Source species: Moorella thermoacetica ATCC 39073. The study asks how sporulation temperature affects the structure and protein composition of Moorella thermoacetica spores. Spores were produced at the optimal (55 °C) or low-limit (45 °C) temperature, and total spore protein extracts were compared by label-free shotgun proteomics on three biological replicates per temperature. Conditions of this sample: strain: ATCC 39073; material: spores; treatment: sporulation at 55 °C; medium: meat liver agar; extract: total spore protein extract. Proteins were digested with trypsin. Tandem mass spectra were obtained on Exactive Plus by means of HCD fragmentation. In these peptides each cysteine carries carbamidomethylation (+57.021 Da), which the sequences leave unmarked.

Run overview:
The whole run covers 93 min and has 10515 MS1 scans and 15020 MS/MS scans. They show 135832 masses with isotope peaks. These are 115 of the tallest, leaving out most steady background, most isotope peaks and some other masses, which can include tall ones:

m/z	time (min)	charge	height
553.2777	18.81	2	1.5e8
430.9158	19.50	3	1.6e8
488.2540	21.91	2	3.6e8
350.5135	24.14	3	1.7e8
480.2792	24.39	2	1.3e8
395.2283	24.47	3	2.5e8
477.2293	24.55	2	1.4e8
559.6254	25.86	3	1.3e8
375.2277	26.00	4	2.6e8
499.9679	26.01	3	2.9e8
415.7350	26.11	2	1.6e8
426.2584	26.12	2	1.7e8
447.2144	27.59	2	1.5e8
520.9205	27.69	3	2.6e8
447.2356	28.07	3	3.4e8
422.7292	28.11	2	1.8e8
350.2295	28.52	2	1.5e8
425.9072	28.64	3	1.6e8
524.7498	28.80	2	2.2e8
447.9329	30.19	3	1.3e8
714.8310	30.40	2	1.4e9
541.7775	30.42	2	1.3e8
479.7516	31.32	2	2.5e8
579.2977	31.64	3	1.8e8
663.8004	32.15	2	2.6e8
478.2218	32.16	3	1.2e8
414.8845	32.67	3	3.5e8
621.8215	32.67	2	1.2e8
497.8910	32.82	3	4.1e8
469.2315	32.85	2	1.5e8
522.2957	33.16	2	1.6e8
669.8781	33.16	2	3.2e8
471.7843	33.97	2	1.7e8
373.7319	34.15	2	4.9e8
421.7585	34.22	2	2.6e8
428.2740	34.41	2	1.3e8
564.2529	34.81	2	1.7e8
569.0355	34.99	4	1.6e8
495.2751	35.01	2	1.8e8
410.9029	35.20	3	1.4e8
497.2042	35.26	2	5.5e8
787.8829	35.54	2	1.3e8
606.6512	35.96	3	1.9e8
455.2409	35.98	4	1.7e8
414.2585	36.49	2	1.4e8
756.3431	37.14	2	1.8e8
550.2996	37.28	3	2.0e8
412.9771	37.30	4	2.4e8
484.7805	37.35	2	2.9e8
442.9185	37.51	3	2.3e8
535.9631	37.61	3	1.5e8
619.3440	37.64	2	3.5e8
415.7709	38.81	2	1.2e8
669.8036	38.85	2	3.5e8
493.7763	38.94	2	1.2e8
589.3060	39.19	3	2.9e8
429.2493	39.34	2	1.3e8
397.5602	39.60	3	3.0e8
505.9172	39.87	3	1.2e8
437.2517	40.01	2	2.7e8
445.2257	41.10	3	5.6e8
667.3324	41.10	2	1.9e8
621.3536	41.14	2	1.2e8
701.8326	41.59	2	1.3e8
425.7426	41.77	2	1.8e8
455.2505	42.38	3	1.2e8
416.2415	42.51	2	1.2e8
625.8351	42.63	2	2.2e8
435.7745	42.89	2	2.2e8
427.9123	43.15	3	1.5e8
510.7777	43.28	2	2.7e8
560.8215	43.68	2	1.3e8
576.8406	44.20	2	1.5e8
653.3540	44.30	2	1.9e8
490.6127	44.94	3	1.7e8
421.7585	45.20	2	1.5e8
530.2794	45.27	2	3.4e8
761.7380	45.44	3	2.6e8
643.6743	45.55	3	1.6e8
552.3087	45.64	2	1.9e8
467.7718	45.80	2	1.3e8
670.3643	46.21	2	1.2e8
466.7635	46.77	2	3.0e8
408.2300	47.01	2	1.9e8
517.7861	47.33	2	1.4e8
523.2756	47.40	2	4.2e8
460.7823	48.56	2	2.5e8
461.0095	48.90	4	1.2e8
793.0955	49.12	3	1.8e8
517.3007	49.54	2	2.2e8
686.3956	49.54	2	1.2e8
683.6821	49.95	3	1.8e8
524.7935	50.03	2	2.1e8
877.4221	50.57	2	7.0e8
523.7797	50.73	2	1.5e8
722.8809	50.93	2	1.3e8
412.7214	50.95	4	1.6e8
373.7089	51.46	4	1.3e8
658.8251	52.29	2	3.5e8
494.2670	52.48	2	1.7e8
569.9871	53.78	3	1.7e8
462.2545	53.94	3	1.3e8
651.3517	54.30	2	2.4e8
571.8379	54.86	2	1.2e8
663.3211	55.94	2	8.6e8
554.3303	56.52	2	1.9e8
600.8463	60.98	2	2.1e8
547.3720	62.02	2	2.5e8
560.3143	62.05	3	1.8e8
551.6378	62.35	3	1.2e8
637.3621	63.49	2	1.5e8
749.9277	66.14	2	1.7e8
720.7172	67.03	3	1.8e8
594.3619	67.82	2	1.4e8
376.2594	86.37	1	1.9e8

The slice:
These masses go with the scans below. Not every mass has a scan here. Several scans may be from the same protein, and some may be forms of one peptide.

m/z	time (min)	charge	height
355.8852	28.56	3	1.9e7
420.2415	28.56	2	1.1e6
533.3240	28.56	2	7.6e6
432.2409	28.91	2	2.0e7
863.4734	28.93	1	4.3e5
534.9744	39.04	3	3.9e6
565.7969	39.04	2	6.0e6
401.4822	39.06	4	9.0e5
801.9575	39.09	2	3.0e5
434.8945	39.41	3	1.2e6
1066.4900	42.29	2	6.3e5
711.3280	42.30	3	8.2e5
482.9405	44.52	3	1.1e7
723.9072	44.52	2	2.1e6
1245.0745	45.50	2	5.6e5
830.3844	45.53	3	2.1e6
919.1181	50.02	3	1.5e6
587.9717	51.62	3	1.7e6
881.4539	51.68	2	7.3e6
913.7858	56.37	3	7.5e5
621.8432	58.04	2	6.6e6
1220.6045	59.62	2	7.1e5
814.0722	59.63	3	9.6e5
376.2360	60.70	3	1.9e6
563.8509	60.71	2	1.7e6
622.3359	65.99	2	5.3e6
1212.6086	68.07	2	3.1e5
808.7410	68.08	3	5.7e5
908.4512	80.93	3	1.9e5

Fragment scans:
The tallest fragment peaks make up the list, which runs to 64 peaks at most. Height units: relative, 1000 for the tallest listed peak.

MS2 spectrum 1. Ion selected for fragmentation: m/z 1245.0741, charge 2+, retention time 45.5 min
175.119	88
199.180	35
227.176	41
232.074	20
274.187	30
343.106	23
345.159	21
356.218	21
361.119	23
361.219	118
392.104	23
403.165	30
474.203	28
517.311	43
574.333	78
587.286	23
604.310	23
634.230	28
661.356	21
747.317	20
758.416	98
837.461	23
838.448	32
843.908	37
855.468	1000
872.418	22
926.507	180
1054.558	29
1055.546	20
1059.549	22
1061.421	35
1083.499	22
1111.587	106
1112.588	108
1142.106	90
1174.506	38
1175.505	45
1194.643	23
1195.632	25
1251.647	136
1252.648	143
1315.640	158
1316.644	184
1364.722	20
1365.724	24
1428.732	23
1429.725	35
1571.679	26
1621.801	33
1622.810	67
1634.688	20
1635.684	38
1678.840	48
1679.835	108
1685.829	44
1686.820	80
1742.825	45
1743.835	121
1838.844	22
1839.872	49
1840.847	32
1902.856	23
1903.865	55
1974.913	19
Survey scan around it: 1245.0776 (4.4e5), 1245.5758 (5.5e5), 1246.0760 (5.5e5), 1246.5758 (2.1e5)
Fragment annotation:
- 175.119: y_1
- 274.187: y_2
- 361.219: y_3
- 517.311: y_5
- 574.333: y_6
- 661.356: y_7
- 758.416: y_8
- 855.468: y_9
- 926.507: y_10
- 1054.558: y_11
- 1111.587: y_12
- 1315.640: y_14
- 1428.732: y_15
- 1685.829: y_17
- 1742.825: y_18
- 1902.856: y_19
- 227.176: b_2
- 356.218: b_3
- 587.286: b_5
- 747.317: b_6
- 1061.421: b_9
- 1174.506: b_10
- 1634.688: b_15
- 837.461: y_9-H2O
- 838.448: y_9-NH3
- 1251.647: y_14-CH4SO
- 1364.722: y_15-CH4SO
- 1678.840: y_18-CH4SO
- 199.180: a_2
- 232.074: int CA
- 343.106: int ECA-H2O
- 361.119: int ECA
- 392.104: int CAC
- 403.165: int LEC
- 474.203: int LECA
- 1112.588: y_12 13C
- 1175.505: b_10 13C
- 1252.648: y_14-CH4SO 13C
- 1316.644: y_14 13C
- 1365.724: y_15-CH4SO 13C
- 1429.725: y_15 13C
- 1635.684: b_15 13C
- 1686.820: y_17 13C
Interpretation: ILECACGPCIGM(ox)GQAPPSGGVSVR [99%]
From: Aconitase (Moth_1882, Q2RHA7)

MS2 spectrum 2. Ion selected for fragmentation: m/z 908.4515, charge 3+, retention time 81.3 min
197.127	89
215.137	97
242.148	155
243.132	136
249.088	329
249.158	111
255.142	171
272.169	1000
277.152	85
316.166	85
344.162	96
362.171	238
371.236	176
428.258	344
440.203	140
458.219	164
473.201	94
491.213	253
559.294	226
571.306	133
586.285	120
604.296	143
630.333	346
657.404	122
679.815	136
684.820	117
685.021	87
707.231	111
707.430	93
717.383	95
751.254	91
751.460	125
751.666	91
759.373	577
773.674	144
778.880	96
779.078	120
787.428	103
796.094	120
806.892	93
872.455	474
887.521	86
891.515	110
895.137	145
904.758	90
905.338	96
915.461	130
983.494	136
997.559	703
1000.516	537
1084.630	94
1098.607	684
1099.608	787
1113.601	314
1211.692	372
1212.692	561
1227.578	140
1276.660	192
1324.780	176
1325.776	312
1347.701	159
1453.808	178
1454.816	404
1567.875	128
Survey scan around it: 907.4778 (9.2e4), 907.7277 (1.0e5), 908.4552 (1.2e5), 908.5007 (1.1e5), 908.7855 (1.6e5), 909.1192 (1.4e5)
Fragment annotation:
- 272.169: y_2
- 371.236: y_3
- 428.258: y_4
- 559.294: y_5
- 630.333: y_6
- 759.373: y_7
- 872.455: y_8
- 1000.516: y_9
- 1113.601: y_10
- 1276.660: y_11
- 1347.701: y_12
- 458.219: b_4
- 571.306: b_5
- 255.142: y_2-NH3
- 983.494: y_9-NH3
- 440.203: b_4-H2O
- 1227.578: b_12-H2O
Interpretation: IDQTLTQDATGTMAYLQLEAMGVPR [99%]
From: Aconitase (Moth_1882, Q2RHA7)

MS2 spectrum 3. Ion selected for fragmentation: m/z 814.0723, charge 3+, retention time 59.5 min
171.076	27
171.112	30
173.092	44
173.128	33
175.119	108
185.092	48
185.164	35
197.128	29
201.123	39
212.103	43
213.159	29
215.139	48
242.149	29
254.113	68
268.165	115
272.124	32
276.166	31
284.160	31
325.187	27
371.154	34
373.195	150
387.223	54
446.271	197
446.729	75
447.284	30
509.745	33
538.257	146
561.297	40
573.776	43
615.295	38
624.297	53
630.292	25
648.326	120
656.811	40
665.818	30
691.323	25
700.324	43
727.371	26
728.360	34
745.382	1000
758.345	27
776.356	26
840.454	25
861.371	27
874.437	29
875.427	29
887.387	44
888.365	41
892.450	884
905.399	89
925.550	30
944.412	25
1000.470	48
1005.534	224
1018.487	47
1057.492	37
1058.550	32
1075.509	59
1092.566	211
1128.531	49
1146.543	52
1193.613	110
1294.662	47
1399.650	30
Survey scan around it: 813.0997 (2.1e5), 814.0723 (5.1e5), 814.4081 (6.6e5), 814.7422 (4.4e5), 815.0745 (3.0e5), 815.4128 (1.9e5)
Fragment annotation:
- 175.119: y_1
- 276.166: y_2
- 446.271: y_4
- 561.297: y_5
- 648.326: y_6
- 745.382: y_7
- 373.195: y_7++
- 892.450: y_8
- 446.729: y_8++
- 1005.534: y_9
- 1092.566: y_10
- 1193.613: y_11
- 1294.662: y_12
- 173.092: b_2
- 387.223: b_4
- 776.356: b_8
- 905.399: b_9
- 1018.487: b_10
- 1075.509: b_11
- 1146.543: b_12
- 727.371: y_7-H2O
- 728.360: y_7-NH3
- 874.437: y_8-H2O
- 875.427: y_8-NH3
- 268.165: b_3-H2O
- 630.292: b_6-H2O
- 758.345: b_8-H2O
- 887.387: b_9-H2O
- 1000.470: b_10-H2O
- 1057.492: b_11-H2O
- 1128.531: b_12-H2O
- 171.112: int LG
- 173.128: int SI-CO
- 185.092: int PS
- 197.128: int TI-H2O
- 201.123: int SI
- 215.139: int TI
- 242.149: int LGA
- 371.154: int PSDA
Interpretation: ATITNM(ox)GAELGATTSIFPSDAVTR [99%]
From: Aconitase (Moth_1882, Q2RHA7)

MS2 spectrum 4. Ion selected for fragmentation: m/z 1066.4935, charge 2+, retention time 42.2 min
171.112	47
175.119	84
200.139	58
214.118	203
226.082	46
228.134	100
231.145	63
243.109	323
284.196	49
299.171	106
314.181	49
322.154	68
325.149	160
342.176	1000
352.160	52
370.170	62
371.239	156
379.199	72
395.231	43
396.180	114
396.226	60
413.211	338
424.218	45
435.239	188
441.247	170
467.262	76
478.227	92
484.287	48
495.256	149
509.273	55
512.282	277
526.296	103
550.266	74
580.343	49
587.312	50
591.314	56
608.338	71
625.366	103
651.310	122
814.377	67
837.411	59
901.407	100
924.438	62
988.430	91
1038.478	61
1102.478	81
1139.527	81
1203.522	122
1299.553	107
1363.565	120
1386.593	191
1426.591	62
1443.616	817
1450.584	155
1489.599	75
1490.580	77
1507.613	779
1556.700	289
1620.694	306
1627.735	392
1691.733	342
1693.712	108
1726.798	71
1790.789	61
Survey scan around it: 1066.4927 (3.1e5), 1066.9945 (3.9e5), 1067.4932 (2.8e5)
Fragment annotation:
- 175.119: y_1
- 322.154: y_2
- 435.239: y_3
- 550.266: y_4
- 651.310: y_5
- 814.377: y_6
- 901.407: y_7
- 988.430: y_8
- 1102.478: y_9
- 1203.522: y_10
- 1363.565: y_11
- 1450.584: y_12
- 1507.613: y_13
- 1620.694: y_14
- 1691.733: y_15
- 1790.789: y_16
- 214.118: b_2
- 342.176: b_3
- 441.247: b_4
- 512.282: b_5
- 625.366: b_6
- 371.239: y_3-CH4SO
- 587.312: y_5-CH4SO
- 837.411: y_7-CH4SO
- 924.438: y_8-CH4SO
- 1038.478: y_9-CH4SO
- 1139.527: y_10-CH4SO
- 1299.553: y_11-CH4SO
- 1386.593: y_12-CH4SO
- 1443.616: y_13-CH4SO
- 1489.599: y_13-H2O
- 1490.580: y_13-NH3
- 1556.700: y_14-CH4SO
- 1627.735: y_15-CH4SO
- 1726.798: y_16-CH4SO
- 325.149: b_3-NH3
- 424.218: b_4-NH3
- 495.256: b_5-NH3
- 608.338: b_6-NH3
- 314.181: a_3
- 484.287: a_5
- 171.112: int VA
- 200.139: int QV-CO
- 228.134: int QV
- 243.109: int NQ
- 284.196: int VAI
- 299.171: int QVA
- 413.211: int NQVA
Interpretation: VNQVAIGSCTNSSYTDLM(ox)R [98%]
From: Aconitase (Moth_1882, Q2RHA7)

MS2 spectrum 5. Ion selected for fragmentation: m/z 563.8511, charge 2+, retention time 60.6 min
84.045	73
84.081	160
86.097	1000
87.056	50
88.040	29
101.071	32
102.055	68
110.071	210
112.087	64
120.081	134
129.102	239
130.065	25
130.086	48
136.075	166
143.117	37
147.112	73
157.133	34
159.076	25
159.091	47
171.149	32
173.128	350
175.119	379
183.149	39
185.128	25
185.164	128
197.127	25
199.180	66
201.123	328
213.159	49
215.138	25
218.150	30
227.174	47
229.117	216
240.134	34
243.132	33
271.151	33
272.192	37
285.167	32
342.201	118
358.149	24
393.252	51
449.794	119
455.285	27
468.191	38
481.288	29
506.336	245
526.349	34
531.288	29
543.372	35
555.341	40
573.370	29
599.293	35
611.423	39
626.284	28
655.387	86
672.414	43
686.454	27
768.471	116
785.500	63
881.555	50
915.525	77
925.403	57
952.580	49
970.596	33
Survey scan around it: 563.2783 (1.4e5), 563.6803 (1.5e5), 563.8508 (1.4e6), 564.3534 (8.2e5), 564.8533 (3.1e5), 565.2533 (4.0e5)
Fragment annotation:
- 175.119: y_1
- 543.372: y_4
- 272.192: y_4++
- 672.414: y_5
- 785.500: y_6
- 393.252: y_6++
- 449.794: y_7++
- 506.336: y_8++
- 229.117: b_2
- 342.201: b_3
- 455.285: b_4
- 952.580: b_8
- 526.349: y_4-NH3
- 655.387: y_5-NH3
- 768.471: y_6-NH3
- 881.555: y_7-NH3
- 88.040: a_1
- 201.123: a_2
- 555.341: p-NH3++
- 185.164: int VL-CO
- 199.180: int II-CO
- 213.159: int VL
- 215.138: int LE-CO
- 227.174: int II
- 243.132: int LE
- 84.045: immonium E-H2O
- 86.097: immonium L/I
- 102.055: immonium E
- 112.087: immonium R-NH3
Interpretation: DIILEVLRR [99%]
From: Aconitase (Moth_1882, Q2RHA7)

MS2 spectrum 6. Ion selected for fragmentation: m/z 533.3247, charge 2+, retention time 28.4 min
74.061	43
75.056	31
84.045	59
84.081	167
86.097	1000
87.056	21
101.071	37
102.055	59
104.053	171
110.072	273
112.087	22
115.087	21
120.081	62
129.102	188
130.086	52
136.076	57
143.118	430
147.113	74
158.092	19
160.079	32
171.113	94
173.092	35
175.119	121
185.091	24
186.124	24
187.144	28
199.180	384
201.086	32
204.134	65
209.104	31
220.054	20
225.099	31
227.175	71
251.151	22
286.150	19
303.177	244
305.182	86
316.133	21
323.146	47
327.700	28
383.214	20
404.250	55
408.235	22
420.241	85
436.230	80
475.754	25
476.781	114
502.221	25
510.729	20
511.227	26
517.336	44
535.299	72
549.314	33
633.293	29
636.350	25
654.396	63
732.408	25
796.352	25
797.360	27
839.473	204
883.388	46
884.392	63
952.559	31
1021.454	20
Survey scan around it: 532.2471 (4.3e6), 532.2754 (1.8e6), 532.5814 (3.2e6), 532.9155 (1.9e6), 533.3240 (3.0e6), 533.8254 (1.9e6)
Fragment annotation:
- 147.113: y_1
- 204.134: y_2
- 305.182: y_3
- 404.250: y_4
- 517.336: y_5
- 654.396: y_6
- 327.700: y_6++
- 839.473: y_8
- 420.241: y_8++
- 952.559: y_9
- 476.781: y_9++
- 227.175: b_2
- 549.314: b_5
- 129.102: y_1-H2O
- 130.086: y_1-NH3
- 186.124: y_2-H2O
- 383.214: y_7-NH3++
- 199.180: a_2
- 143.118: int IG-CO
- 171.113: int IG
- 251.151: int HL
- 323.146: int GQH
- 436.230: int IGQH
- 74.061: immonium T
- 84.045: immonium Q-NH3
- 84.081: immonium K-NH3
- 86.097: immonium L/I
- 101.071: immonium Q
- 110.072: immonium H
Interpretation: IIGQHLVTGK [99%]
From: Aconitase (Moth_1882, Q2RHA7)

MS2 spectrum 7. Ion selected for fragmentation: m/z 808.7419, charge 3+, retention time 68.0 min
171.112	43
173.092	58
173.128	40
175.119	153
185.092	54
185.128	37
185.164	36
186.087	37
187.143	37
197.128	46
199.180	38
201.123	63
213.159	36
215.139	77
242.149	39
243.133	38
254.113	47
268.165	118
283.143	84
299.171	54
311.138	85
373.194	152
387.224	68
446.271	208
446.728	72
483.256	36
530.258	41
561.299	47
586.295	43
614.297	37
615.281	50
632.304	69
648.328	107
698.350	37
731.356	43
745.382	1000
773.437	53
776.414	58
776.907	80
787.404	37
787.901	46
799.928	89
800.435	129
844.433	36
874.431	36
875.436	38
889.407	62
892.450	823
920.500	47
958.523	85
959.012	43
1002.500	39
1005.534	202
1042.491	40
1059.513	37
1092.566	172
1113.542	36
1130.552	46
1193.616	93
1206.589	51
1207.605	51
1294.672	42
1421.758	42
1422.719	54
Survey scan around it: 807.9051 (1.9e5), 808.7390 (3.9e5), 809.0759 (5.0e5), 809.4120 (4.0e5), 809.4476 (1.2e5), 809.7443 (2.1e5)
Compared with scan 3, the neutral mass is about 15.99 Da lighter. Recurring here: that scan's y_7, y_7++, y_8, y_8++, y_9, y_10, y_11 and y_12. Moved by the same mass: that scan's b_9 to 889.407, b_10 to 1002.500, b_11 to 1059.513, b_12 to 1130.552.
Fragment annotation:
- 175.119: y_1
- 446.271: y_4
- 561.299: y_5
- 648.328: y_6
- 745.382: y_7
- 373.194: y_7++
- 892.450: y_8
- 446.728: y_8++
- 1005.534: y_9
- 1092.566: y_10
- 1193.616: y_11
- 1294.672: y_12
- 1422.719: y_14
- 173.092: b_2
- 387.224: b_4
- 632.304: b_6
- 889.407: b_9
- 1002.500: b_10
- 1059.513: b_11
- 1130.552: b_12
- 268.165: b_3-H2O
- 483.256: b_5-H2O
- 614.297: b_6-H2O
- 615.281: b_6-NH3
- 1042.491: b_11-NH3
- 171.112: int LG
- 173.128: int SI-CO
- 185.092: int PS
- 187.143: int TI-CO
- 197.128: int TI-H2O
- 201.123: int SI
- 215.139: int TI
- 242.149: int LGA
- 243.133: int EL
Interpretation: ATITNMGAELGATTSIFPSDAVTR [99%]
From: Aconitase (Moth_1882, Q2RHA7)

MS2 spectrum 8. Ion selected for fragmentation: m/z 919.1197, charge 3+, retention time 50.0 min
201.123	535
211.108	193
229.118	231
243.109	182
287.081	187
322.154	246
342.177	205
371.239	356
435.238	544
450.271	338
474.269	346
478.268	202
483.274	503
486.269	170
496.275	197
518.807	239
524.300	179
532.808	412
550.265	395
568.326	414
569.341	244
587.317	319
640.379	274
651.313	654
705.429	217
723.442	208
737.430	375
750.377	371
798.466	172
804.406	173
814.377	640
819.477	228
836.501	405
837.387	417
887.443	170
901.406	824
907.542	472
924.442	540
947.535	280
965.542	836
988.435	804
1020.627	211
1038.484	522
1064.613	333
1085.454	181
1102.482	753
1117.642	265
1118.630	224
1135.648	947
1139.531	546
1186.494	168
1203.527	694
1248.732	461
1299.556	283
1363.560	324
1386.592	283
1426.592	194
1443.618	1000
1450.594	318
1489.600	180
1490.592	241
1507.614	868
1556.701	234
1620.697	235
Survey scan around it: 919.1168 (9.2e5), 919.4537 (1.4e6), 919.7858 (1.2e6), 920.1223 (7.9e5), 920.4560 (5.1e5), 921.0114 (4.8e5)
Compared with scan 4, the neutral mass is about 623.36 Da heavier. The peaks in common include scan 4's y_7, y_8, y_9, y_10, y_11, y_12, y_13 and y_14. Shifted by that mass: scan 4's b_3 to 965.542 (b_9 here), b_4 to 1064.613 (b_10 here), b_5 to 1135.648 (b_11 here), b_6 to 1248.732 (b_12 here).
Fragment annotation:
- 322.154: y_2
- 435.238: y_3
- 550.265: y_4
- 651.313: y_5
- 814.377: y_6
- 901.406: y_7
- 988.435: y_8
- 1102.482: y_9
- 1203.527: y_10
- 1363.560: y_11
- 1450.594: y_12
- 1507.614: y_13
- 1620.697: y_14
- 229.118: b_2
- 496.275: b_5
- 723.442: b_7
- 965.542: b_9
- 483.274: b_9++
- 1064.613: b_10
- 532.808: b_10++
- 1135.648: b_11
- 568.326: b_11++
- 1248.732: b_12
- 371.239: y_3-CH4SO
- 486.269: y_4-CH4SO
- 587.317: y_5-CH4SO
- 750.377: y_6-CH4SO
- 924.442: y_8-CH4SO
- 1038.484: y_9-CH4SO
- 1085.454: y_9-NH3
- 1139.531: y_10-CH4SO
- 1186.494: y_10-NH3
- 1299.556: y_11-CH4SO
- 1386.592: y_12-CH4SO
- 1443.618: y_13-CH4SO
- 1489.600: y_13-H2O
- 1490.592: y_13-NH3
- 1556.701: y_14-CH4SO
- 211.108: b_2-H2O
- 478.268: b_5-H2O
- 705.429: b_7-H2O
- 819.477: b_8-H2O
- 947.535: b_9-H2O
- 474.269: b_9-H2O++
- 524.300: b_10-NH3++
- 1117.642: b_11-H2O
- 201.123: a_2
- 243.109: int NQ
- 342.177: int VNQ
Interpretation: EVGPIKVNQVAIGSCTNSSYTDLM(ox)R [99%]
From: Aconitase (Moth_1882, Q2RHA7)

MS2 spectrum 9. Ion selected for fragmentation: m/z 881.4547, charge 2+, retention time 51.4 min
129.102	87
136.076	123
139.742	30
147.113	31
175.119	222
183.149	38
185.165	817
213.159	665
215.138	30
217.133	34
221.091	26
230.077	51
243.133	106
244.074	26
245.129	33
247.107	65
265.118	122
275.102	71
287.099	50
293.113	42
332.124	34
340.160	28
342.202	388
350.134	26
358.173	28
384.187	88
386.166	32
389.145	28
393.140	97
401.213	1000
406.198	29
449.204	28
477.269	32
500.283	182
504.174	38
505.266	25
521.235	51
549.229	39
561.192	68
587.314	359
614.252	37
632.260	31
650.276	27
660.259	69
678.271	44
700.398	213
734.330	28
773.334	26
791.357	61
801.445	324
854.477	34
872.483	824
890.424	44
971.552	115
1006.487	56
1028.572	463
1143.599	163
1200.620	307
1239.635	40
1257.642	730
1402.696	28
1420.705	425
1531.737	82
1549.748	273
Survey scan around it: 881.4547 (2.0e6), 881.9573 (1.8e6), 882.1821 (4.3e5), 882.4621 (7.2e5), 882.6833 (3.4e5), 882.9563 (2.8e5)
Fragment annotation:
- 175.119: y_1
- 401.213: y_3
- 500.283: y_4
- 587.314: y_5
- 700.398: y_6
- 801.445: y_7
- 872.483: y_8
- 971.552: y_9
- 1028.572: y_10
- 1143.599: y_11
- 1200.620: y_12
- 1257.642: y_13
- 1420.705: y_14
- 1549.748: y_15
- 213.159: b_2
- 342.202: b_3
- 505.266: b_4
- 734.330: b_7
- 791.357: b_8
- 890.424: b_9
- 384.187: y_3-NH3
- 854.477: y_8-H2O
- 477.269: y_9-H2O++
- 1239.635: y_13-H2O
- 1402.696: y_14-H2O
- 1531.737: y_15-H2O
- 185.165: a_2
- 215.138: int TL
- 221.091: int YG
- 230.077: int GGD
- 243.133: int IE
- 265.118: int EY-CO
- 275.102: int EY-H2O
- 287.099: int GGDG
- 293.113: int EY
- 332.124: int EYG-H2O
- 350.134: int EYG
- 393.140: int YGGD
- 406.198: int IEY
- 136.076: immonium Y
Interpretation: VIEYGGDGVATLSVPER [99%]
From: Aconitase (Moth_1882, Q2RHA7)

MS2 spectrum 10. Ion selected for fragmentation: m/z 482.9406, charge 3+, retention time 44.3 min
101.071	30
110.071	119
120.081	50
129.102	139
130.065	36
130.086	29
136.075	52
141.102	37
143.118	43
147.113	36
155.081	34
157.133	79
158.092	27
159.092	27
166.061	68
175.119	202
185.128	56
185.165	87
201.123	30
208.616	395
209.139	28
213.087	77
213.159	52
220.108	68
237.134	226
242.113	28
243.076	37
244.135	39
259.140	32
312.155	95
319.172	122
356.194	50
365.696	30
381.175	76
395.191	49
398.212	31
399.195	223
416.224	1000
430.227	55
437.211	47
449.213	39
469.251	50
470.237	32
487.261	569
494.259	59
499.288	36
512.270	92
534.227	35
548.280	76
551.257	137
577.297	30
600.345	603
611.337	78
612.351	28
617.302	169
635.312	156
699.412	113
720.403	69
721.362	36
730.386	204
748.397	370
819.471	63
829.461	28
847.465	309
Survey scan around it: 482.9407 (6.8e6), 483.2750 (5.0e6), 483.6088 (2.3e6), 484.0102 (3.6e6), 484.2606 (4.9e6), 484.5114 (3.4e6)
Fragment annotation:
- 175.119: y_1
- 319.172: y_3
- 416.224: y_4
- 208.616: y_4++
- 487.261: y_5
- 244.135: y_5++
- 600.345: y_6
- 699.412: y_7
- 237.134: b_2
- 449.213: b_4
- 548.280: b_5
- 635.312: b_6
- 748.397: b_7
- 847.465: b_8
- 158.092: y_1-NH3
- 398.212: y_4-H2O
- 399.195: y_4-NH3
- 469.251: y_5-H2O
- 470.237: y_5-NH3
- 617.302: b_6-H2O
- 730.386: b_7-H2O
- 365.696: b_7-H2O++
- 829.461: b_8-H2O
- 209.139: a_2
- 720.403: a_7
- 819.471: a_8
- 155.081: int PG
- 157.133: int IA-CO
- 185.128: int IA
- 185.165: int LV-CO
- 201.123: int SL
- 213.087: int PD
- 213.159: int LV
- 242.113: int PGS
- 312.155: int PDV
- 512.270: int PDVSL
- 611.337: int PDVSLV
- 110.071: immonium H
Interpretation: VHPDVSLVIAPGSR [99%]
From: Aconitase (Moth_1882, Q2RHA7)
Further peaks fit a co-eluting peptide: AKVEAINGLNFDR (3+), giving y_3 437.211, b_5 499.288, y_4 551.257, y_6 721.362

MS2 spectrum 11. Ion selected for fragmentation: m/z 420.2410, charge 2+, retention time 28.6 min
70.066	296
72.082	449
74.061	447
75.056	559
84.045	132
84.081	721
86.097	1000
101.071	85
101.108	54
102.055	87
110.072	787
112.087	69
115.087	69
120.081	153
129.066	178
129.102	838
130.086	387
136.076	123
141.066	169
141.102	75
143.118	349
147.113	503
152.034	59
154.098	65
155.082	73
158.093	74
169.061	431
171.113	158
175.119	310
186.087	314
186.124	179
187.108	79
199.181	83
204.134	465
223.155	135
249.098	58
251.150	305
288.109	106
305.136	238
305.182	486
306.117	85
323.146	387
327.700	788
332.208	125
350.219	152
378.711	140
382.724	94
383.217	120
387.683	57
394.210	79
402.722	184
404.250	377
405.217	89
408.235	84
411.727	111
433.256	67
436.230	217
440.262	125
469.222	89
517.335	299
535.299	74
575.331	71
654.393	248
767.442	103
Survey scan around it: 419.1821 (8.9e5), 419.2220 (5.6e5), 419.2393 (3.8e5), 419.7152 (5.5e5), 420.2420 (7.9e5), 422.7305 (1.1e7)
Relative to scan 6, the neutral mass is about 226.17 Da lighter. The two peak together, so the shorter may have broken off the longer in the ion source. Recurring here: that scan's y_1, y_2, y_3, y_4, y_5, y_6 and y_6++. Shifted by that mass: scan 6's b_5 to 323.146 (b_3 here).
Fragment annotation:
- 147.113: y_1
- 204.134: y_2
- 305.182: y_3
- 404.250: y_4
- 517.335: y_5
- 654.393: y_6
- 327.700: y_6++
- 186.087: b_2
- 323.146: b_3
- 436.230: b_4
- 535.299: b_5
- 129.102: y_1-H2O
- 130.086: y_1-NH3
- 186.124: y_2-H2O
- 187.108: y_2-NH3
- 382.724: y_7-H2O++
- 383.217: y_7-NH3++
- 169.061: b_2-NH3
- 305.136: b_3-H2O
- 306.117: b_3-NH3
- 158.093: a_2
- 408.235: a_4
- 411.727: p-NH3++
- 223.155: int HL-CO
- 251.150: int HL
- 350.219: int HLV
- 72.082: immonium V
- 74.061: immonium T
- 84.045: immonium Q-NH3
- 84.081: immonium K-NH3
- 86.097: immonium L/I
- 101.071: immonium Q
- 101.108: immonium K
- 110.072: immonium H
Interpretation: GQHLVTGK [99%]
From: Aconitase (Moth_1882, Q2RHA7)

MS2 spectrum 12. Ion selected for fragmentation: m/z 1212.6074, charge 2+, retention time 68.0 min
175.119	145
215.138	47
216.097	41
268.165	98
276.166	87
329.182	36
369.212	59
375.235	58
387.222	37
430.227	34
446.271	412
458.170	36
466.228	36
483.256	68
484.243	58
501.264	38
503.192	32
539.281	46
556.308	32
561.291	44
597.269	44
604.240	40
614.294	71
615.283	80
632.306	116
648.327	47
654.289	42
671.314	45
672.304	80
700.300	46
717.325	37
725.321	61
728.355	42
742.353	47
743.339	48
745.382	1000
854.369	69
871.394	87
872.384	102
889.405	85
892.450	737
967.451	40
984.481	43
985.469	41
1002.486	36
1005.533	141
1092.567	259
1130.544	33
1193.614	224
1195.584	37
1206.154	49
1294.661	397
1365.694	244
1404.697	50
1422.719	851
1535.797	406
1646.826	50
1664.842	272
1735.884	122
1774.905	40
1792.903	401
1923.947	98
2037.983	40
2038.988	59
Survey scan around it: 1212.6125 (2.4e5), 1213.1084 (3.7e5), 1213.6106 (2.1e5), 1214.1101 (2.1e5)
Same neutral mass as scan 7, in a different charge state and at about the same time. Recurring here: that scan's y_6, y_7, y_8, y_9, y_10, y_11, y_12 and y_14.
Fragment annotation:
- 175.119: y_1
- 276.166: y_2
- 375.235: y_3
- 446.271: y_4
- 648.327: y_6
- 745.382: y_7
- 892.450: y_8
- 1005.533: y_9
- 1092.567: y_10
- 1193.614: y_11
- 1294.661: y_12
- 1365.694: y_13
- 1422.719: y_14
- 1535.797: y_15
- 1664.842: y_16
- 1735.884: y_17
- 1792.903: y_18
- 1923.947: y_19
- 2037.983: y_20
- 387.222: b_4
- 501.264: b_5
- 632.306: b_6
- 889.405: b_9
- 1002.486: b_10
- 1130.544: b_12
- 728.355: y_7-NH3
- 1404.697: y_14-H2O
- 1646.826: y_16-H2O
- 1774.905: y_18-H2O
- 268.165: b_3-H2O
- 369.212: b_4-H2O
- 483.256: b_5-H2O
- 484.243: b_5-NH3
- 614.294: b_6-H2O
- 615.283: b_6-NH3
- 671.314: b_7-H2O
- 672.304: b_7-NH3
- 742.353: b_8-H2O
- 743.339: b_8-NH3
- 871.394: b_9-H2O
- 872.384: b_9-NH3
- 984.481: b_10-H2O
- 985.469: b_10-NH3
- 215.138: int TI
- 216.097: int TN
- 329.182: int ITN
- 430.227: int TITN
- 2038.988: y_20 13C
Interpretation: ATITNMGAELGATTSIFPSDAVTR [99%]
From: Aconitase (Moth_1882, Q2RHA7)

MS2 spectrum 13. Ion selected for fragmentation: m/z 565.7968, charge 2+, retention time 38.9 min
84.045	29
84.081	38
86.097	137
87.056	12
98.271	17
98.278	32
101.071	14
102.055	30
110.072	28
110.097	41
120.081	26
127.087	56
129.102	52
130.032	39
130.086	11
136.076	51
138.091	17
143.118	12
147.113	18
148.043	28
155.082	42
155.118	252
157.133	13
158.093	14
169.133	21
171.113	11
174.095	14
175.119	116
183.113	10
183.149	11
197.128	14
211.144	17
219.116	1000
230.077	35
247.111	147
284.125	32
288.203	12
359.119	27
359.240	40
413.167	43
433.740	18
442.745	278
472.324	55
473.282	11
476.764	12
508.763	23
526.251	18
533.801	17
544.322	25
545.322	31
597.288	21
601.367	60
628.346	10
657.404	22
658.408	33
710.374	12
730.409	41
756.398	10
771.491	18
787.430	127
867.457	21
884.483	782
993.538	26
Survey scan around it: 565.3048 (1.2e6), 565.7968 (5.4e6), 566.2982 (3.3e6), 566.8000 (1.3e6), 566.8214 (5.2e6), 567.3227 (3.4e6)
Fragment annotation:
- 175.119: y_1
- 288.203: y_2
- 359.240: y_3
- 472.324: y_4
- 601.367: y_5
- 730.409: y_6
- 787.430: y_7
- 884.483: y_8
- 442.745: y_8++
- 247.111: b_2
- 158.093: y_1-NH3
- 867.457: y_8-NH3
- 433.740: y_8-H2O++
- 183.113: b_2-CH4SO
- 219.116: a_2
- 533.801: p-CH4SO++
- 127.087: int PG-CO
- 155.082: int PG
- 169.133: int VP-CO
- 197.128: int VP
- 284.125: int PGE
- 413.167: int PGEE
- 526.251: int PGEEI
- 597.288: int PGEEIA
- 84.045: immonium E-H2O
- 86.097: immonium L/I
- 102.055: immonium E
Interpretation: M(ox)VPGEEIAIR [99%]
From: Aconitase (Moth_1882, Q2RHA7)

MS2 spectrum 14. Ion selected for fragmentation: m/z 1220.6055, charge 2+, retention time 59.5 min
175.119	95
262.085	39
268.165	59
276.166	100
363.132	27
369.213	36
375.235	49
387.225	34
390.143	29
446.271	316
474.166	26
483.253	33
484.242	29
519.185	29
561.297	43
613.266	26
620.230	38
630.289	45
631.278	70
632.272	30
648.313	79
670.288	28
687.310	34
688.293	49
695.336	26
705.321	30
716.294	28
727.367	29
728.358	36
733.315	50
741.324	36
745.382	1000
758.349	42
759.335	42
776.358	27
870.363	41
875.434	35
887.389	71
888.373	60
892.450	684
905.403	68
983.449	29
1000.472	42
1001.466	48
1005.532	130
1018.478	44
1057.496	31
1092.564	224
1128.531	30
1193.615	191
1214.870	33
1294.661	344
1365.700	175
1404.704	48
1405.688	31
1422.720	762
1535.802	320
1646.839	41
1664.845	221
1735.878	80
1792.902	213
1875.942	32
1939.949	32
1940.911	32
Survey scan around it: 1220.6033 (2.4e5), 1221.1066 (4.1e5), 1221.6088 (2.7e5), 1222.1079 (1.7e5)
The same neutral mass as scan 3, at another charge and at about the same time. The peaks in common include that scan's y_4, y_5, y_7, y_8, y_9, y_10, y_11 and y_12.
Fragment annotation:
- 175.119: y_1
- 276.166: y_2
- 375.235: y_3
- 446.271: y_4
- 561.297: y_5
- 745.382: y_7
- 892.450: y_8
- 1005.532: y_9
- 1092.564: y_10
- 1193.615: y_11
- 1294.661: y_12
- 1365.700: y_13
- 1422.720: y_14
- 1535.802: y_15
- 1664.845: y_16
- 1735.878: y_17
- 1939.949: y_19
- 387.225: b_4
- 705.321: b_7
- 776.358: b_8
- 905.403: b_9
- 1018.478: b_10
- 727.367: y_7-H2O
- 728.358: y_7-NH3
- 1404.704: y_14-H2O
- 1405.688: y_14-NH3
- 1646.839: y_16-H2O
- 1875.942: y_19-CH4SO
- 268.165: b_3-H2O
- 369.213: b_4-H2O
- 483.253: b_5-H2O
- 484.242: b_5-NH3
- 630.289: b_6-H2O
- 631.278: b_6-NH3
- 687.310: b_7-H2O
- 688.293: b_7-NH3
- 758.349: b_8-H2O
- 759.335: b_8-NH3
- 887.389: b_9-H2O
- 888.373: b_9-NH3
- 1000.472: b_10-H2O
- 1001.466: b_10-NH3
- 1057.496: b_11-H2O
- 1128.531: b_12-H2O
- 262.085: int NM(ox)
- 363.132: int TNM(ox)
- 390.143: int NM(ox)GA
Interpretation: ATITNM(ox)GAELGATTSIFPSDAVTR [99%]
From: Aconitase (Moth_1882, Q2RHA7)

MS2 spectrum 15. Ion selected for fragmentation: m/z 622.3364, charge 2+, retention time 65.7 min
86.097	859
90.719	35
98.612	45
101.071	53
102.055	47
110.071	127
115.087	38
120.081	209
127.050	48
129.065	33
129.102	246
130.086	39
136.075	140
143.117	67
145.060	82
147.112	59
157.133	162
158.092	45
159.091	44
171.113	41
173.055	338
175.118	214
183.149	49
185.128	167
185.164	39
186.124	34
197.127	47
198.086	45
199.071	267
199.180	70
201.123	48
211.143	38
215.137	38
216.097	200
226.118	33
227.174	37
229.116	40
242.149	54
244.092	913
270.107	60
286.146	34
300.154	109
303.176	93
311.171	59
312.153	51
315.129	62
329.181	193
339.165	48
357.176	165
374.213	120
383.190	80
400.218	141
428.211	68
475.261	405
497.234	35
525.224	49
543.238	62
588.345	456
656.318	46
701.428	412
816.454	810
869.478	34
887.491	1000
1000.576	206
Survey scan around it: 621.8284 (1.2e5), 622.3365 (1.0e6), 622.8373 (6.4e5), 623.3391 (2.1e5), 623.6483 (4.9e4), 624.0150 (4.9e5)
Fragment annotation:
- 175.118: y_1
- 303.176: y_3
- 374.213: y_4
- 475.261: y_5
- 588.345: y_6
- 701.428: y_7
- 816.454: y_8
- 887.491: y_9
- 1000.576: y_10
- 173.055: b_2
- 244.092: b_3
- 357.176: b_4
- 428.211: b_5
- 543.238: b_6
- 656.318: b_7
- 158.092: y_1-NH3
- 286.146: y_3-NH3
- 400.218: y_8-NH3++
- 869.478: y_9-H2O
- 339.165: b_4-H2O
- 525.224: b_6-H2O
- 145.060: a_2
- 216.097: a_3
- 329.181: a_4
- 101.071: int GA-CO
- 129.065: int GA
- 157.133: int AL-CO
- 185.128: int AL
- 197.127: int IT-H2O
- 199.180: int LI-CO
- 201.123: int DL-CO
- 215.137: int IT
- 227.174: int LI
- 229.116: int DL
- 242.149: int GAL
- 300.154: int LAD
- 86.097: immonium L/I
Interpretation: N(deam)GALADLITAGAR [99%]
From: Aconitase (Moth_1882, Q2RHA7)

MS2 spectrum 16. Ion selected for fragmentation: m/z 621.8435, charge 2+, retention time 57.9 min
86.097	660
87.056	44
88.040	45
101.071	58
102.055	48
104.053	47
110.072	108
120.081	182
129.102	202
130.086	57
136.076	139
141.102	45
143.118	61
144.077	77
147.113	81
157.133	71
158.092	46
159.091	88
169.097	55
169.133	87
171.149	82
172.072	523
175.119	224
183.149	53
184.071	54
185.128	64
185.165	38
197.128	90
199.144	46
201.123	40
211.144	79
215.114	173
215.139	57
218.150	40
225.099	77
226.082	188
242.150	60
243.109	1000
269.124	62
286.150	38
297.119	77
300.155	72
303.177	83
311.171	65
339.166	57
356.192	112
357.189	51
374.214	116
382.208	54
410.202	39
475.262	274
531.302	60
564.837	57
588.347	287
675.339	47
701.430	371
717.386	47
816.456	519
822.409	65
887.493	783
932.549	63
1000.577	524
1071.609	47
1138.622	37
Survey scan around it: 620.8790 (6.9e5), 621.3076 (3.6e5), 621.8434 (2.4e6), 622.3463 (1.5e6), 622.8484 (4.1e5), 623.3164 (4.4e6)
Relative to scan 15, the neutral mass is about 0.99 Da lighter. The peaks in common include that scan's y_3, y_4, y_5, y_6, y_7, y_8, y_9 and y_10. Moved by the same mass: that scan's b_2 to 172.072, b_3 to 243.109, b_4 to 356.192.
Fragment annotation:
- 175.119: y_1
- 303.177: y_3
- 374.214: y_4
- 475.262: y_5
- 588.347: y_6
- 701.430: y_7
- 816.456: y_8
- 887.493: y_9
- 1000.577: y_10
- 1071.609: y_11
- 172.072: b_2
- 243.109: b_3
- 356.192: b_4
- 158.092: y_1-NH3
- 286.150: y_3-NH3
- 357.189: y_4-NH3
- 225.099: b_3-H2O
- 226.082: b_3-NH3
- 339.166: b_4-NH3
- 410.202: b_5-NH3
- 87.056: a_1
- 144.077: a_2
- 215.114: a_3
- 157.133: int AL-CO
- 185.128: int AL
- 197.128: int IT-H2O
- 215.139: int IT
- 242.150: int GAL
- 300.155: int LAD
- 86.097: immonium L/I
- 88.040: immonium D
Interpretation: NGALADLITAGAR [99%]
From: Aconitase (Moth_1882, Q2RHA7)

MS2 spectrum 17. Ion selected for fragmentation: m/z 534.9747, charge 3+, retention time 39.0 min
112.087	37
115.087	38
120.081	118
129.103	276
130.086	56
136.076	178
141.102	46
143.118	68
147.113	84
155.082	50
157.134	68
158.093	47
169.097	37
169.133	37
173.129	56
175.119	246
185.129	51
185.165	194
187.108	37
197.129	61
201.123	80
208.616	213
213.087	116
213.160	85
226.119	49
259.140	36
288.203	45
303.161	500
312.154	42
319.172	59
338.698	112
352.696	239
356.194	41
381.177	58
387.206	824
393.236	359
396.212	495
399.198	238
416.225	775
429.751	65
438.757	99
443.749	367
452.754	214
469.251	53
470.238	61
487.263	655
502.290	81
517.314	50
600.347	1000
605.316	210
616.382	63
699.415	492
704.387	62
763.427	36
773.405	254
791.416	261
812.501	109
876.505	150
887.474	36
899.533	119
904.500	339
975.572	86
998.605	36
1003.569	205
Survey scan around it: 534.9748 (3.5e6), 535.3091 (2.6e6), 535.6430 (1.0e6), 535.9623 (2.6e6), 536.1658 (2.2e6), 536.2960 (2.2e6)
Compared with scan 10, this peptide measures about 156.10 Da heavier. Shared peaks include scan 10's y_1, y_3, y_4, y_4++, y_5, y_6 and y_7. Moved by the same mass: that scan's b_2 to 393.236 (b_3 here), b_4 to 605.316 (b_5 here), b_5 to 704.387 (b_6 here), b_6 to 791.416 (b_7 here), b_7 to 904.500 (b_8 here).
Fragment annotation:
- 175.119: y_1
- 319.172: y_3
- 416.225: y_4
- 208.616: y_4++
- 487.263: y_5
- 600.347: y_6
- 699.415: y_7
- 812.501: y_8
- 899.533: y_9
- 998.605: y_10
- 393.236: b_3
- 605.316: b_5
- 303.161: b_5++
- 704.387: b_6
- 352.696: b_6++
- 791.416: b_7
- 396.212: b_7++
- 904.500: b_8
- 452.754: b_8++
- 1003.569: b_9
- 502.290: b_9++
- 158.093: y_1-NH3
- 399.198: y_4-NH3
- 469.251: y_5-H2O
- 470.238: y_5-NH3
- 120.081: b_2-NH3++
- 773.405: b_7-H2O
- 387.206: b_7-H2O++
- 887.474: b_8-NH3
- 443.749: b_8-H2O++
- 876.505: a_8
- 975.572: a_9
- 141.102: int AP-CO
- 155.082: int PG
- 157.134: int IA-CO
- 169.097: int AP
- 173.129: int SL-CO
- 185.129: int IA
- 185.165: int LV-CO
- 187.108: int VS
- 201.123: int SL
- 213.087: int PD
- 213.160: int LV
- 226.119: int APG
- 312.154: int PDV
- 112.087: immonium R-NH3
Interpretation: RVHPDVSLVIAPGSR [99%]
From: Aconitase (Moth_1882, Q2RHA7)

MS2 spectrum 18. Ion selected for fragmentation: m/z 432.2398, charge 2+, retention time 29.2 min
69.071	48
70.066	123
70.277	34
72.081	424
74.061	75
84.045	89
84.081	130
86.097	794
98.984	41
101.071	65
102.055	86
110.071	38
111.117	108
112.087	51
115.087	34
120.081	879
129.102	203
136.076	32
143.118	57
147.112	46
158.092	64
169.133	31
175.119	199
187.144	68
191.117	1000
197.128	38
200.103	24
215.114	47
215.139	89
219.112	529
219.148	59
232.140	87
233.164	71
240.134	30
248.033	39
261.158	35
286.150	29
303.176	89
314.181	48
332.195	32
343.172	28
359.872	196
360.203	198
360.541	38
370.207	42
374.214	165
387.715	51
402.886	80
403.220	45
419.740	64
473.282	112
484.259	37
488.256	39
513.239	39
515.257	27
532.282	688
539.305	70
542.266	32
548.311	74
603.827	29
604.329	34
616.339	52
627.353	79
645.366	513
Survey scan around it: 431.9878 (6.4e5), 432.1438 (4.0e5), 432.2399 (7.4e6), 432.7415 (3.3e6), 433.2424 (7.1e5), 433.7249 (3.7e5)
Fragment annotation:
- 175.119: y_1
- 232.140: y_2
- 532.282: y_5
- 645.366: y_6
- 219.112: b_2
- 332.195: b_3
- 158.092: y_1-NH3
- 215.114: y_2-NH3
- 343.172: y_3-NH3
- 515.257: y_5-NH3
- 627.353: y_6-H2O
- 387.715: y_7-H2O++
- 191.117: a_2
- 187.144: int LT-CO
- 197.128: int LT-H2O
- 200.103: int AQ
- 215.139: int LT
- 233.164: int FL-CO
- 261.158: int FL
- 74.061: immonium T
- 84.045: immonium Q-NH3
- 86.097: immonium L/I
- 101.071: immonium Q
- 112.087: immonium R-NH3
- 120.081: immonium F
Interpretation: AFLTAQGR [99%]
From: Aconitase (Moth_1882, Q2RHA7)

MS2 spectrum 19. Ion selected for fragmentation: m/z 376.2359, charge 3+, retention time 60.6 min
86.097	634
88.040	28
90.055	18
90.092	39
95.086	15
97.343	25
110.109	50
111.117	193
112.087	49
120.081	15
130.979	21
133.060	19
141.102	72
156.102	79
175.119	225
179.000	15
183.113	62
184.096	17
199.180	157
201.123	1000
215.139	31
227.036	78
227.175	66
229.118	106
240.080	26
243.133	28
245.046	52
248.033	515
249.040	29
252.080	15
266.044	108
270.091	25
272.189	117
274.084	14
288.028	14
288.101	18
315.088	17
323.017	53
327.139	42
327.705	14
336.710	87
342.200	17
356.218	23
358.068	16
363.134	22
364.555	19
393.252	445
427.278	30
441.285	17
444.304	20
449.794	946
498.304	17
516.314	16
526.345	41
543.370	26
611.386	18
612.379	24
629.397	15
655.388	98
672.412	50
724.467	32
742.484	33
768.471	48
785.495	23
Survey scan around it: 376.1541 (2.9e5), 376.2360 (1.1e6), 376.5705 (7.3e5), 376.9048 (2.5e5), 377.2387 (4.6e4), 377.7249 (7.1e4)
The same neutral mass as scan 5, in a different charge state and at about the same time. Shared peaks include that scan's b_3, y_1, y_4, y_4++, y_5, y_6, y_6++ and y_7++.
Fragment annotation:
- 175.119: y_1
- 444.304: y_3
- 543.370: y_4
- 272.189: y_4++
- 672.412: y_5
- 336.710: y_5++
- 785.495: y_6
- 393.252: y_6++
- 449.794: y_7++
- 229.118: b_2
- 342.200: b_3
- 427.278: y_3-NH3
- 526.345: y_4-NH3
- 655.388: y_5-NH3
- 327.705: y_5-H2O++
- 768.471: y_6-NH3
- 441.285: y_7-NH3++
- 88.040: a_1
- 201.123: a_2
- 199.180: int II-CO
- 215.139: int LE-CO
- 227.175: int II
- 243.133: int LE
- 356.218: int ILE
- 498.304: int EVLR
- 86.097: immonium L/I
- 112.087: immonium R-NH3
Interpretation: DIILEVLRR [99%]
From: Aconitase (Moth_1882, Q2RHA7)

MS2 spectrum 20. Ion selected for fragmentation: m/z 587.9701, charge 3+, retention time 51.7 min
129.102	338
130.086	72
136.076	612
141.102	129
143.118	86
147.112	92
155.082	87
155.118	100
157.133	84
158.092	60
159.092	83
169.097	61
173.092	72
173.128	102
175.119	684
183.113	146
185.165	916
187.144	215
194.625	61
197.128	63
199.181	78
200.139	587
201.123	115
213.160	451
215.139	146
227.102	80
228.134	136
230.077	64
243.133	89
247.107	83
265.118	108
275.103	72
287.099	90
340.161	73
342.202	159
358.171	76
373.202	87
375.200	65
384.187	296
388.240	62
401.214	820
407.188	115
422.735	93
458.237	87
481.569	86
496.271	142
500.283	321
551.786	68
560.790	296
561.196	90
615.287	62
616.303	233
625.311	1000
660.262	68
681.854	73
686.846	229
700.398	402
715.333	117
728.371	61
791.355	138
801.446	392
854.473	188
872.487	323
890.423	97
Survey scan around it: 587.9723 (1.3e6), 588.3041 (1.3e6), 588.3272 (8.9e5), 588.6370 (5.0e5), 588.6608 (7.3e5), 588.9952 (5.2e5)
Same neutral mass as scan 9, at another charge and at about the same time. Recurring here: that scan's b_8, b_9, y_1, y_3, y_4, y_6, y_7 and y_8.
Fragment annotation:
- 175.119: y_1
- 401.214: y_3
- 500.283: y_4
- 700.398: y_6
- 801.446: y_7
- 872.487: y_8
- 213.160: b_2
- 342.202: b_3
- 791.355: b_8
- 890.423: b_9
- 158.092: y_1-NH3
- 384.187: y_3-NH3
- 854.473: y_8-H2O
- 185.165: a_2
- 155.082: int AT-H2O
- 173.092: int AT
- 173.128: int LS-CO
- 183.113: int LS-H2O
- 187.144: int TL-CO
- 197.128: int VP
- 201.123: int LS
- 215.139: int TL
- 227.102: int PE
- 228.134: int GVA
- 230.077: int GGD
- 243.133: int IE
- 287.099: int GGDG
- 136.076: immonium Y
Interpretation: VIEYGGDGVATLSVPER [99%]
From: Aconitase (Moth_1882, Q2RHA7)

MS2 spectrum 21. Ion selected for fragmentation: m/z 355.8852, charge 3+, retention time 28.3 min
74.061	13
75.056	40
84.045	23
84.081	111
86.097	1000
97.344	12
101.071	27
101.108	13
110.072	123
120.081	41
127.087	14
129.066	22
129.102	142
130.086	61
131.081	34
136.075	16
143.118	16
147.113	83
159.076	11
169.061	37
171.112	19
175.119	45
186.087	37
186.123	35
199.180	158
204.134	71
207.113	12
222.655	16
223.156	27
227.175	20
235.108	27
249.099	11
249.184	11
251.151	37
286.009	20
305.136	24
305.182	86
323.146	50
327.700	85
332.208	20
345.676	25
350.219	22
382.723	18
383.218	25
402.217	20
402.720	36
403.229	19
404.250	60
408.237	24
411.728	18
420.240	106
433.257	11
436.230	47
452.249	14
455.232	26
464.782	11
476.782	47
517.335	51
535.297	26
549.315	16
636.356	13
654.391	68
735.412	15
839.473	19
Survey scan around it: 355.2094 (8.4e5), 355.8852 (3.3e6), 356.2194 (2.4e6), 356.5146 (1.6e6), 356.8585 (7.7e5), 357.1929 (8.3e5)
Same neutral mass as scan 6, in a different charge state and at about the same time. Shared peaks include scan 6's y_3, y_4, y_5, y_6, y_6++, y_8, y_8++ and y_9++.
Fragment annotation:
- 147.113: y_1
- 74.061: y_1++
- 204.134: y_2
- 305.182: y_3
- 404.250: y_4
- 517.335: y_5
- 654.391: y_6
- 327.700: y_6++
- 839.473: y_8
- 420.240: y_8++
- 476.782: y_9++
- 227.175: b_2
- 549.315: b_5
- 129.102: y_1-H2O
- 130.086: y_1-NH3
- 186.123: y_2-H2O
- 382.723: y_7-H2O++
- 383.218: y_7-NH3++
- 411.728: y_8-NH3++
- 199.180: a_2
- 131.081: int TG-CO
- 143.118: int IG-CO
- 159.076: int TG
- 171.112: int IG
- 186.087: int GQ
- 223.156: int HL-CO
- 251.151: int HL
- 323.146: int GQH
- 350.219: int HLV
- 436.230: int IGQH
- 84.045: immonium Q-NH3
- 84.081: immonium K-NH3
- 86.097: immonium L/I
- 101.071: immonium Q
- 101.108: immonium K
- 110.072: immonium H
Interpretation: IIGQHLVTGK [99%]
From: Aconitase (Moth_1882, Q2RHA7)

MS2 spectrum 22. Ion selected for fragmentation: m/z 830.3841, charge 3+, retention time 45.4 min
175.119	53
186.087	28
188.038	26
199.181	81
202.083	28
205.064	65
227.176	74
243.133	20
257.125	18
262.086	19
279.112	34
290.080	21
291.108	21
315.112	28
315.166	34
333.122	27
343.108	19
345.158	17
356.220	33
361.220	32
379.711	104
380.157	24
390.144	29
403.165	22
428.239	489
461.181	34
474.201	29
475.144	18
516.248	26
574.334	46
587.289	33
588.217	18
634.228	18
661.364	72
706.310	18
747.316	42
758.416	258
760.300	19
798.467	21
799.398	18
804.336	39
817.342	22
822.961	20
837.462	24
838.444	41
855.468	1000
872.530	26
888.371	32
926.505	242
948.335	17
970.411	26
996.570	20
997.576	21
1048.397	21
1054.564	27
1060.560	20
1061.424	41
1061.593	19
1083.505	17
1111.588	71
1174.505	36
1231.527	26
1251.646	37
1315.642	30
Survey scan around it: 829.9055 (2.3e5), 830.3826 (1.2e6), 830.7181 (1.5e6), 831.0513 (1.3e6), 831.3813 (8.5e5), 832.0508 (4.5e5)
Same neutral mass as scan 1, at another charge and at about the same time. The peaks in common include that scan's y_6, y_7, y_8, y_9, y_10, y_11, y_12 and y_14.
Fragment annotation:
- 175.119: y_1
- 361.220: y_3
- 574.334: y_6
- 661.364: y_7
- 758.416: y_8
- 379.711: y_8++
- 855.468: y_9
- 428.239: y_9++
- 926.505: y_10
- 1054.564: y_11
- 1111.588: y_12
- 1315.642: y_14
- 227.176: b_2
- 356.220: b_3
- 516.248: b_4
- 587.289: b_5
- 747.316: b_6
- 804.336: b_7
- 1061.424: b_9
- 1174.505: b_10
- 1231.527: b_11
- 837.462: y_9-H2O
- 838.444: y_9-NH3
- 1251.646: y_14-CH4SO
- 199.181: a_2
- 186.087: int GQ
- 202.083: int SGG
- 205.064: int GM(ox)
- 243.133: int LE
- 257.125: int GQA
- 262.086: int GM(ox)G
- 290.080: int EC
- 315.112: int CGP
- 333.122: int M(ox)GQ
- 390.144: int GM(ox)GQ
- 403.165: int LEC
- 474.201: int LECA
- 475.144: int CGPC
Interpretation: ILECACGPCIGM(ox)GQAPPSGGVSVR [99%]
From: Aconitase (Moth_1882, Q2RHA7)

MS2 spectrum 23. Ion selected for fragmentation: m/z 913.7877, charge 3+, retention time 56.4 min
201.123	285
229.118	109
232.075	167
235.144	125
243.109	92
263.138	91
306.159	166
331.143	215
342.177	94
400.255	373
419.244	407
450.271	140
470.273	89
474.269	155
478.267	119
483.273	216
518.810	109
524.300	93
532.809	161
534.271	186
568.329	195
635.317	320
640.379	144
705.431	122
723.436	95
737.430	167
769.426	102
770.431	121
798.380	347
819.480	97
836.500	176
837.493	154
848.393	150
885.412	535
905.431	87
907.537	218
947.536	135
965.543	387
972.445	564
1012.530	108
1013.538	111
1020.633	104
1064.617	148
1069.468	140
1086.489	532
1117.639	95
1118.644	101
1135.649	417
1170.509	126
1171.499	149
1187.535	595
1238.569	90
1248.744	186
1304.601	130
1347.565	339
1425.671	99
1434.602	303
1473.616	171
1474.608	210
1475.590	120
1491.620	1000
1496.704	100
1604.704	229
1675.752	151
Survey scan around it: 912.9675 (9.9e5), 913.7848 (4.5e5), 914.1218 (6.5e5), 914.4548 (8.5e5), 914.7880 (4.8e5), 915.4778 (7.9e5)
Against scan 8, this peptide measures about 16.00 Da lighter. Recurring here: that scan's b_7, b_9, b_9++, b_10, b_10++, b_11, b_11++ and b_12. Moved by the same mass: scan 8's y_2 to 306.159, y_3 to 419.244, y_4 to 534.271, y_5 to 635.317, y_6 to 798.380.
Fragment annotation:
- 306.159: y_2
- 419.244: y_3
- 534.271: y_4
- 635.317: y_5
- 798.380: y_6
- 885.412: y_7
- 972.445: y_8
- 1086.489: y_9
- 1187.535: y_10
- 1347.565: y_11
- 1434.602: y_12
- 1491.620: y_13
- 1604.704: y_14
- 1675.752: y_15
- 229.118: b_2
- 723.436: b_7
- 965.543: b_9
- 483.273: b_9++
- 1064.617: b_10
- 532.809: b_10++
- 1135.649: b_11
- 568.329: b_11++
- 1248.744: b_12
- 1069.468: y_9-NH3
- 1170.509: y_10-NH3
- 1473.616: y_13-H2O
- 1474.608: y_13-NH3
- 478.267: b_5-H2O
- 705.431: b_7-H2O
- 819.480: b_8-H2O
- 947.536: b_9-H2O
- 474.269: b_9-H2O++
- 524.300: b_10-NH3++
- 1117.639: b_11-H2O
- 201.123: a_2
- 243.109: int NQ
- 342.177: int VNQ
- 470.273: int KVNQ
- 1118.644: b_11-H2O 13C
Interpretation: EVGPIKVNQVAIGSCTNSSYTDLMR [99%]
From: Aconitase (Moth_1882, Q2RHA7)

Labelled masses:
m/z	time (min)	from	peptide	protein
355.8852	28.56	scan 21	IIGQHLVTGK	Aconitase (Q2RHA7)
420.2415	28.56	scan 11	GQHLVTGK	Aconitase (Q2RHA7)
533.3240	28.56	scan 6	IIGQHLVTGK	Aconitase (Q2RHA7)
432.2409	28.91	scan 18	AFLTAQGR	Aconitase (Q2RHA7)
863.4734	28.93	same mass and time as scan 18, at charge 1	AFLTAQGR	Aconitase (Q2RHA7)
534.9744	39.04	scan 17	RVHPDVSLVIAPGSR	Aconitase (Q2RHA7)
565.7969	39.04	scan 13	M(ox)VPGEEIAIR	Aconitase (Q2RHA7)
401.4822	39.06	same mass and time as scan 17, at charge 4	RVHPDVSLVIAPGSR	Aconitase (Q2RHA7)
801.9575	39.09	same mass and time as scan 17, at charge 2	RVHPDVSLVIAPGSR	Aconitase (Q2RHA7)
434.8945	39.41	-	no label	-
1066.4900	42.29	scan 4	VNQVAIGSCTNSSYTDLM(ox)R	Aconitase (Q2RHA7)
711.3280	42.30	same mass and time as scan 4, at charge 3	VNQVAIGSCTNSSYTDLM(ox)R	Aconitase (Q2RHA7)
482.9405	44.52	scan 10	VHPDVSLVIAPGSR	Aconitase (Q2RHA7)
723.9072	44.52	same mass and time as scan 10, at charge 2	VHPDVSLVIAPGSR	Aconitase (Q2RHA7)
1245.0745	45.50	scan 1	ILECACGPCIGM(ox)GQAPPSGGVSVR	Aconitase (Q2RHA7)
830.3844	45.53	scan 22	ILECACGPCIGM(ox)GQAPPSGGVSVR	Aconitase (Q2RHA7)
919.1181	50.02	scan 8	EVGPIKVNQVAIGSCTNSSYTDLM(ox)R	Aconitase (Q2RHA7)
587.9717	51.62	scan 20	VIEYGGDGVATLSVPER	Aconitase (Q2RHA7)
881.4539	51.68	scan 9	VIEYGGDGVATLSVPER	Aconitase (Q2RHA7)
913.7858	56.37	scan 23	EVGPIKVNQVAIGSCTNSSYTDLMR	Aconitase (Q2RHA7)
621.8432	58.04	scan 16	NGALADLITAGAR	Aconitase (Q2RHA7)
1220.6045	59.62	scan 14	ATITNM(ox)GAELGATTSIFPSDAVTR	Aconitase (Q2RHA7)
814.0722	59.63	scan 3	ATITNM(ox)GAELGATTSIFPSDAVTR	Aconitase (Q2RHA7)
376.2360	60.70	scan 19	DIILEVLRR	Aconitase (Q2RHA7)
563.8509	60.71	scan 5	DIILEVLRR	Aconitase (Q2RHA7)
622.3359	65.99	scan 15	N(deam)GALADLITAGAR	Aconitase (Q2RHA7)
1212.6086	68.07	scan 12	ATITNMGAELGATTSIFPSDAVTR	Aconitase (Q2RHA7)
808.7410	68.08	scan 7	ATITNMGAELGATTSIFPSDAVTR	Aconitase (Q2RHA7)
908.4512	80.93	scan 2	IDQTLTQDATGTMAYLQLEAMGVPR	Aconitase (Q2RHA7)

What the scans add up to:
- Scans 1, 2, 3, 4, 5, 6, 7, 8, 9, 10, 11, 12, 13, 14, 15, 16, 17, 18, 19, 20, 21, 22 and 23: 14 peptides of Aconitase (Moth_1882, Q2RHA7). These scans cover residues 9-53, 173-181, 191-239, 283-307, 316-330 and 339-375 of its 641 residues.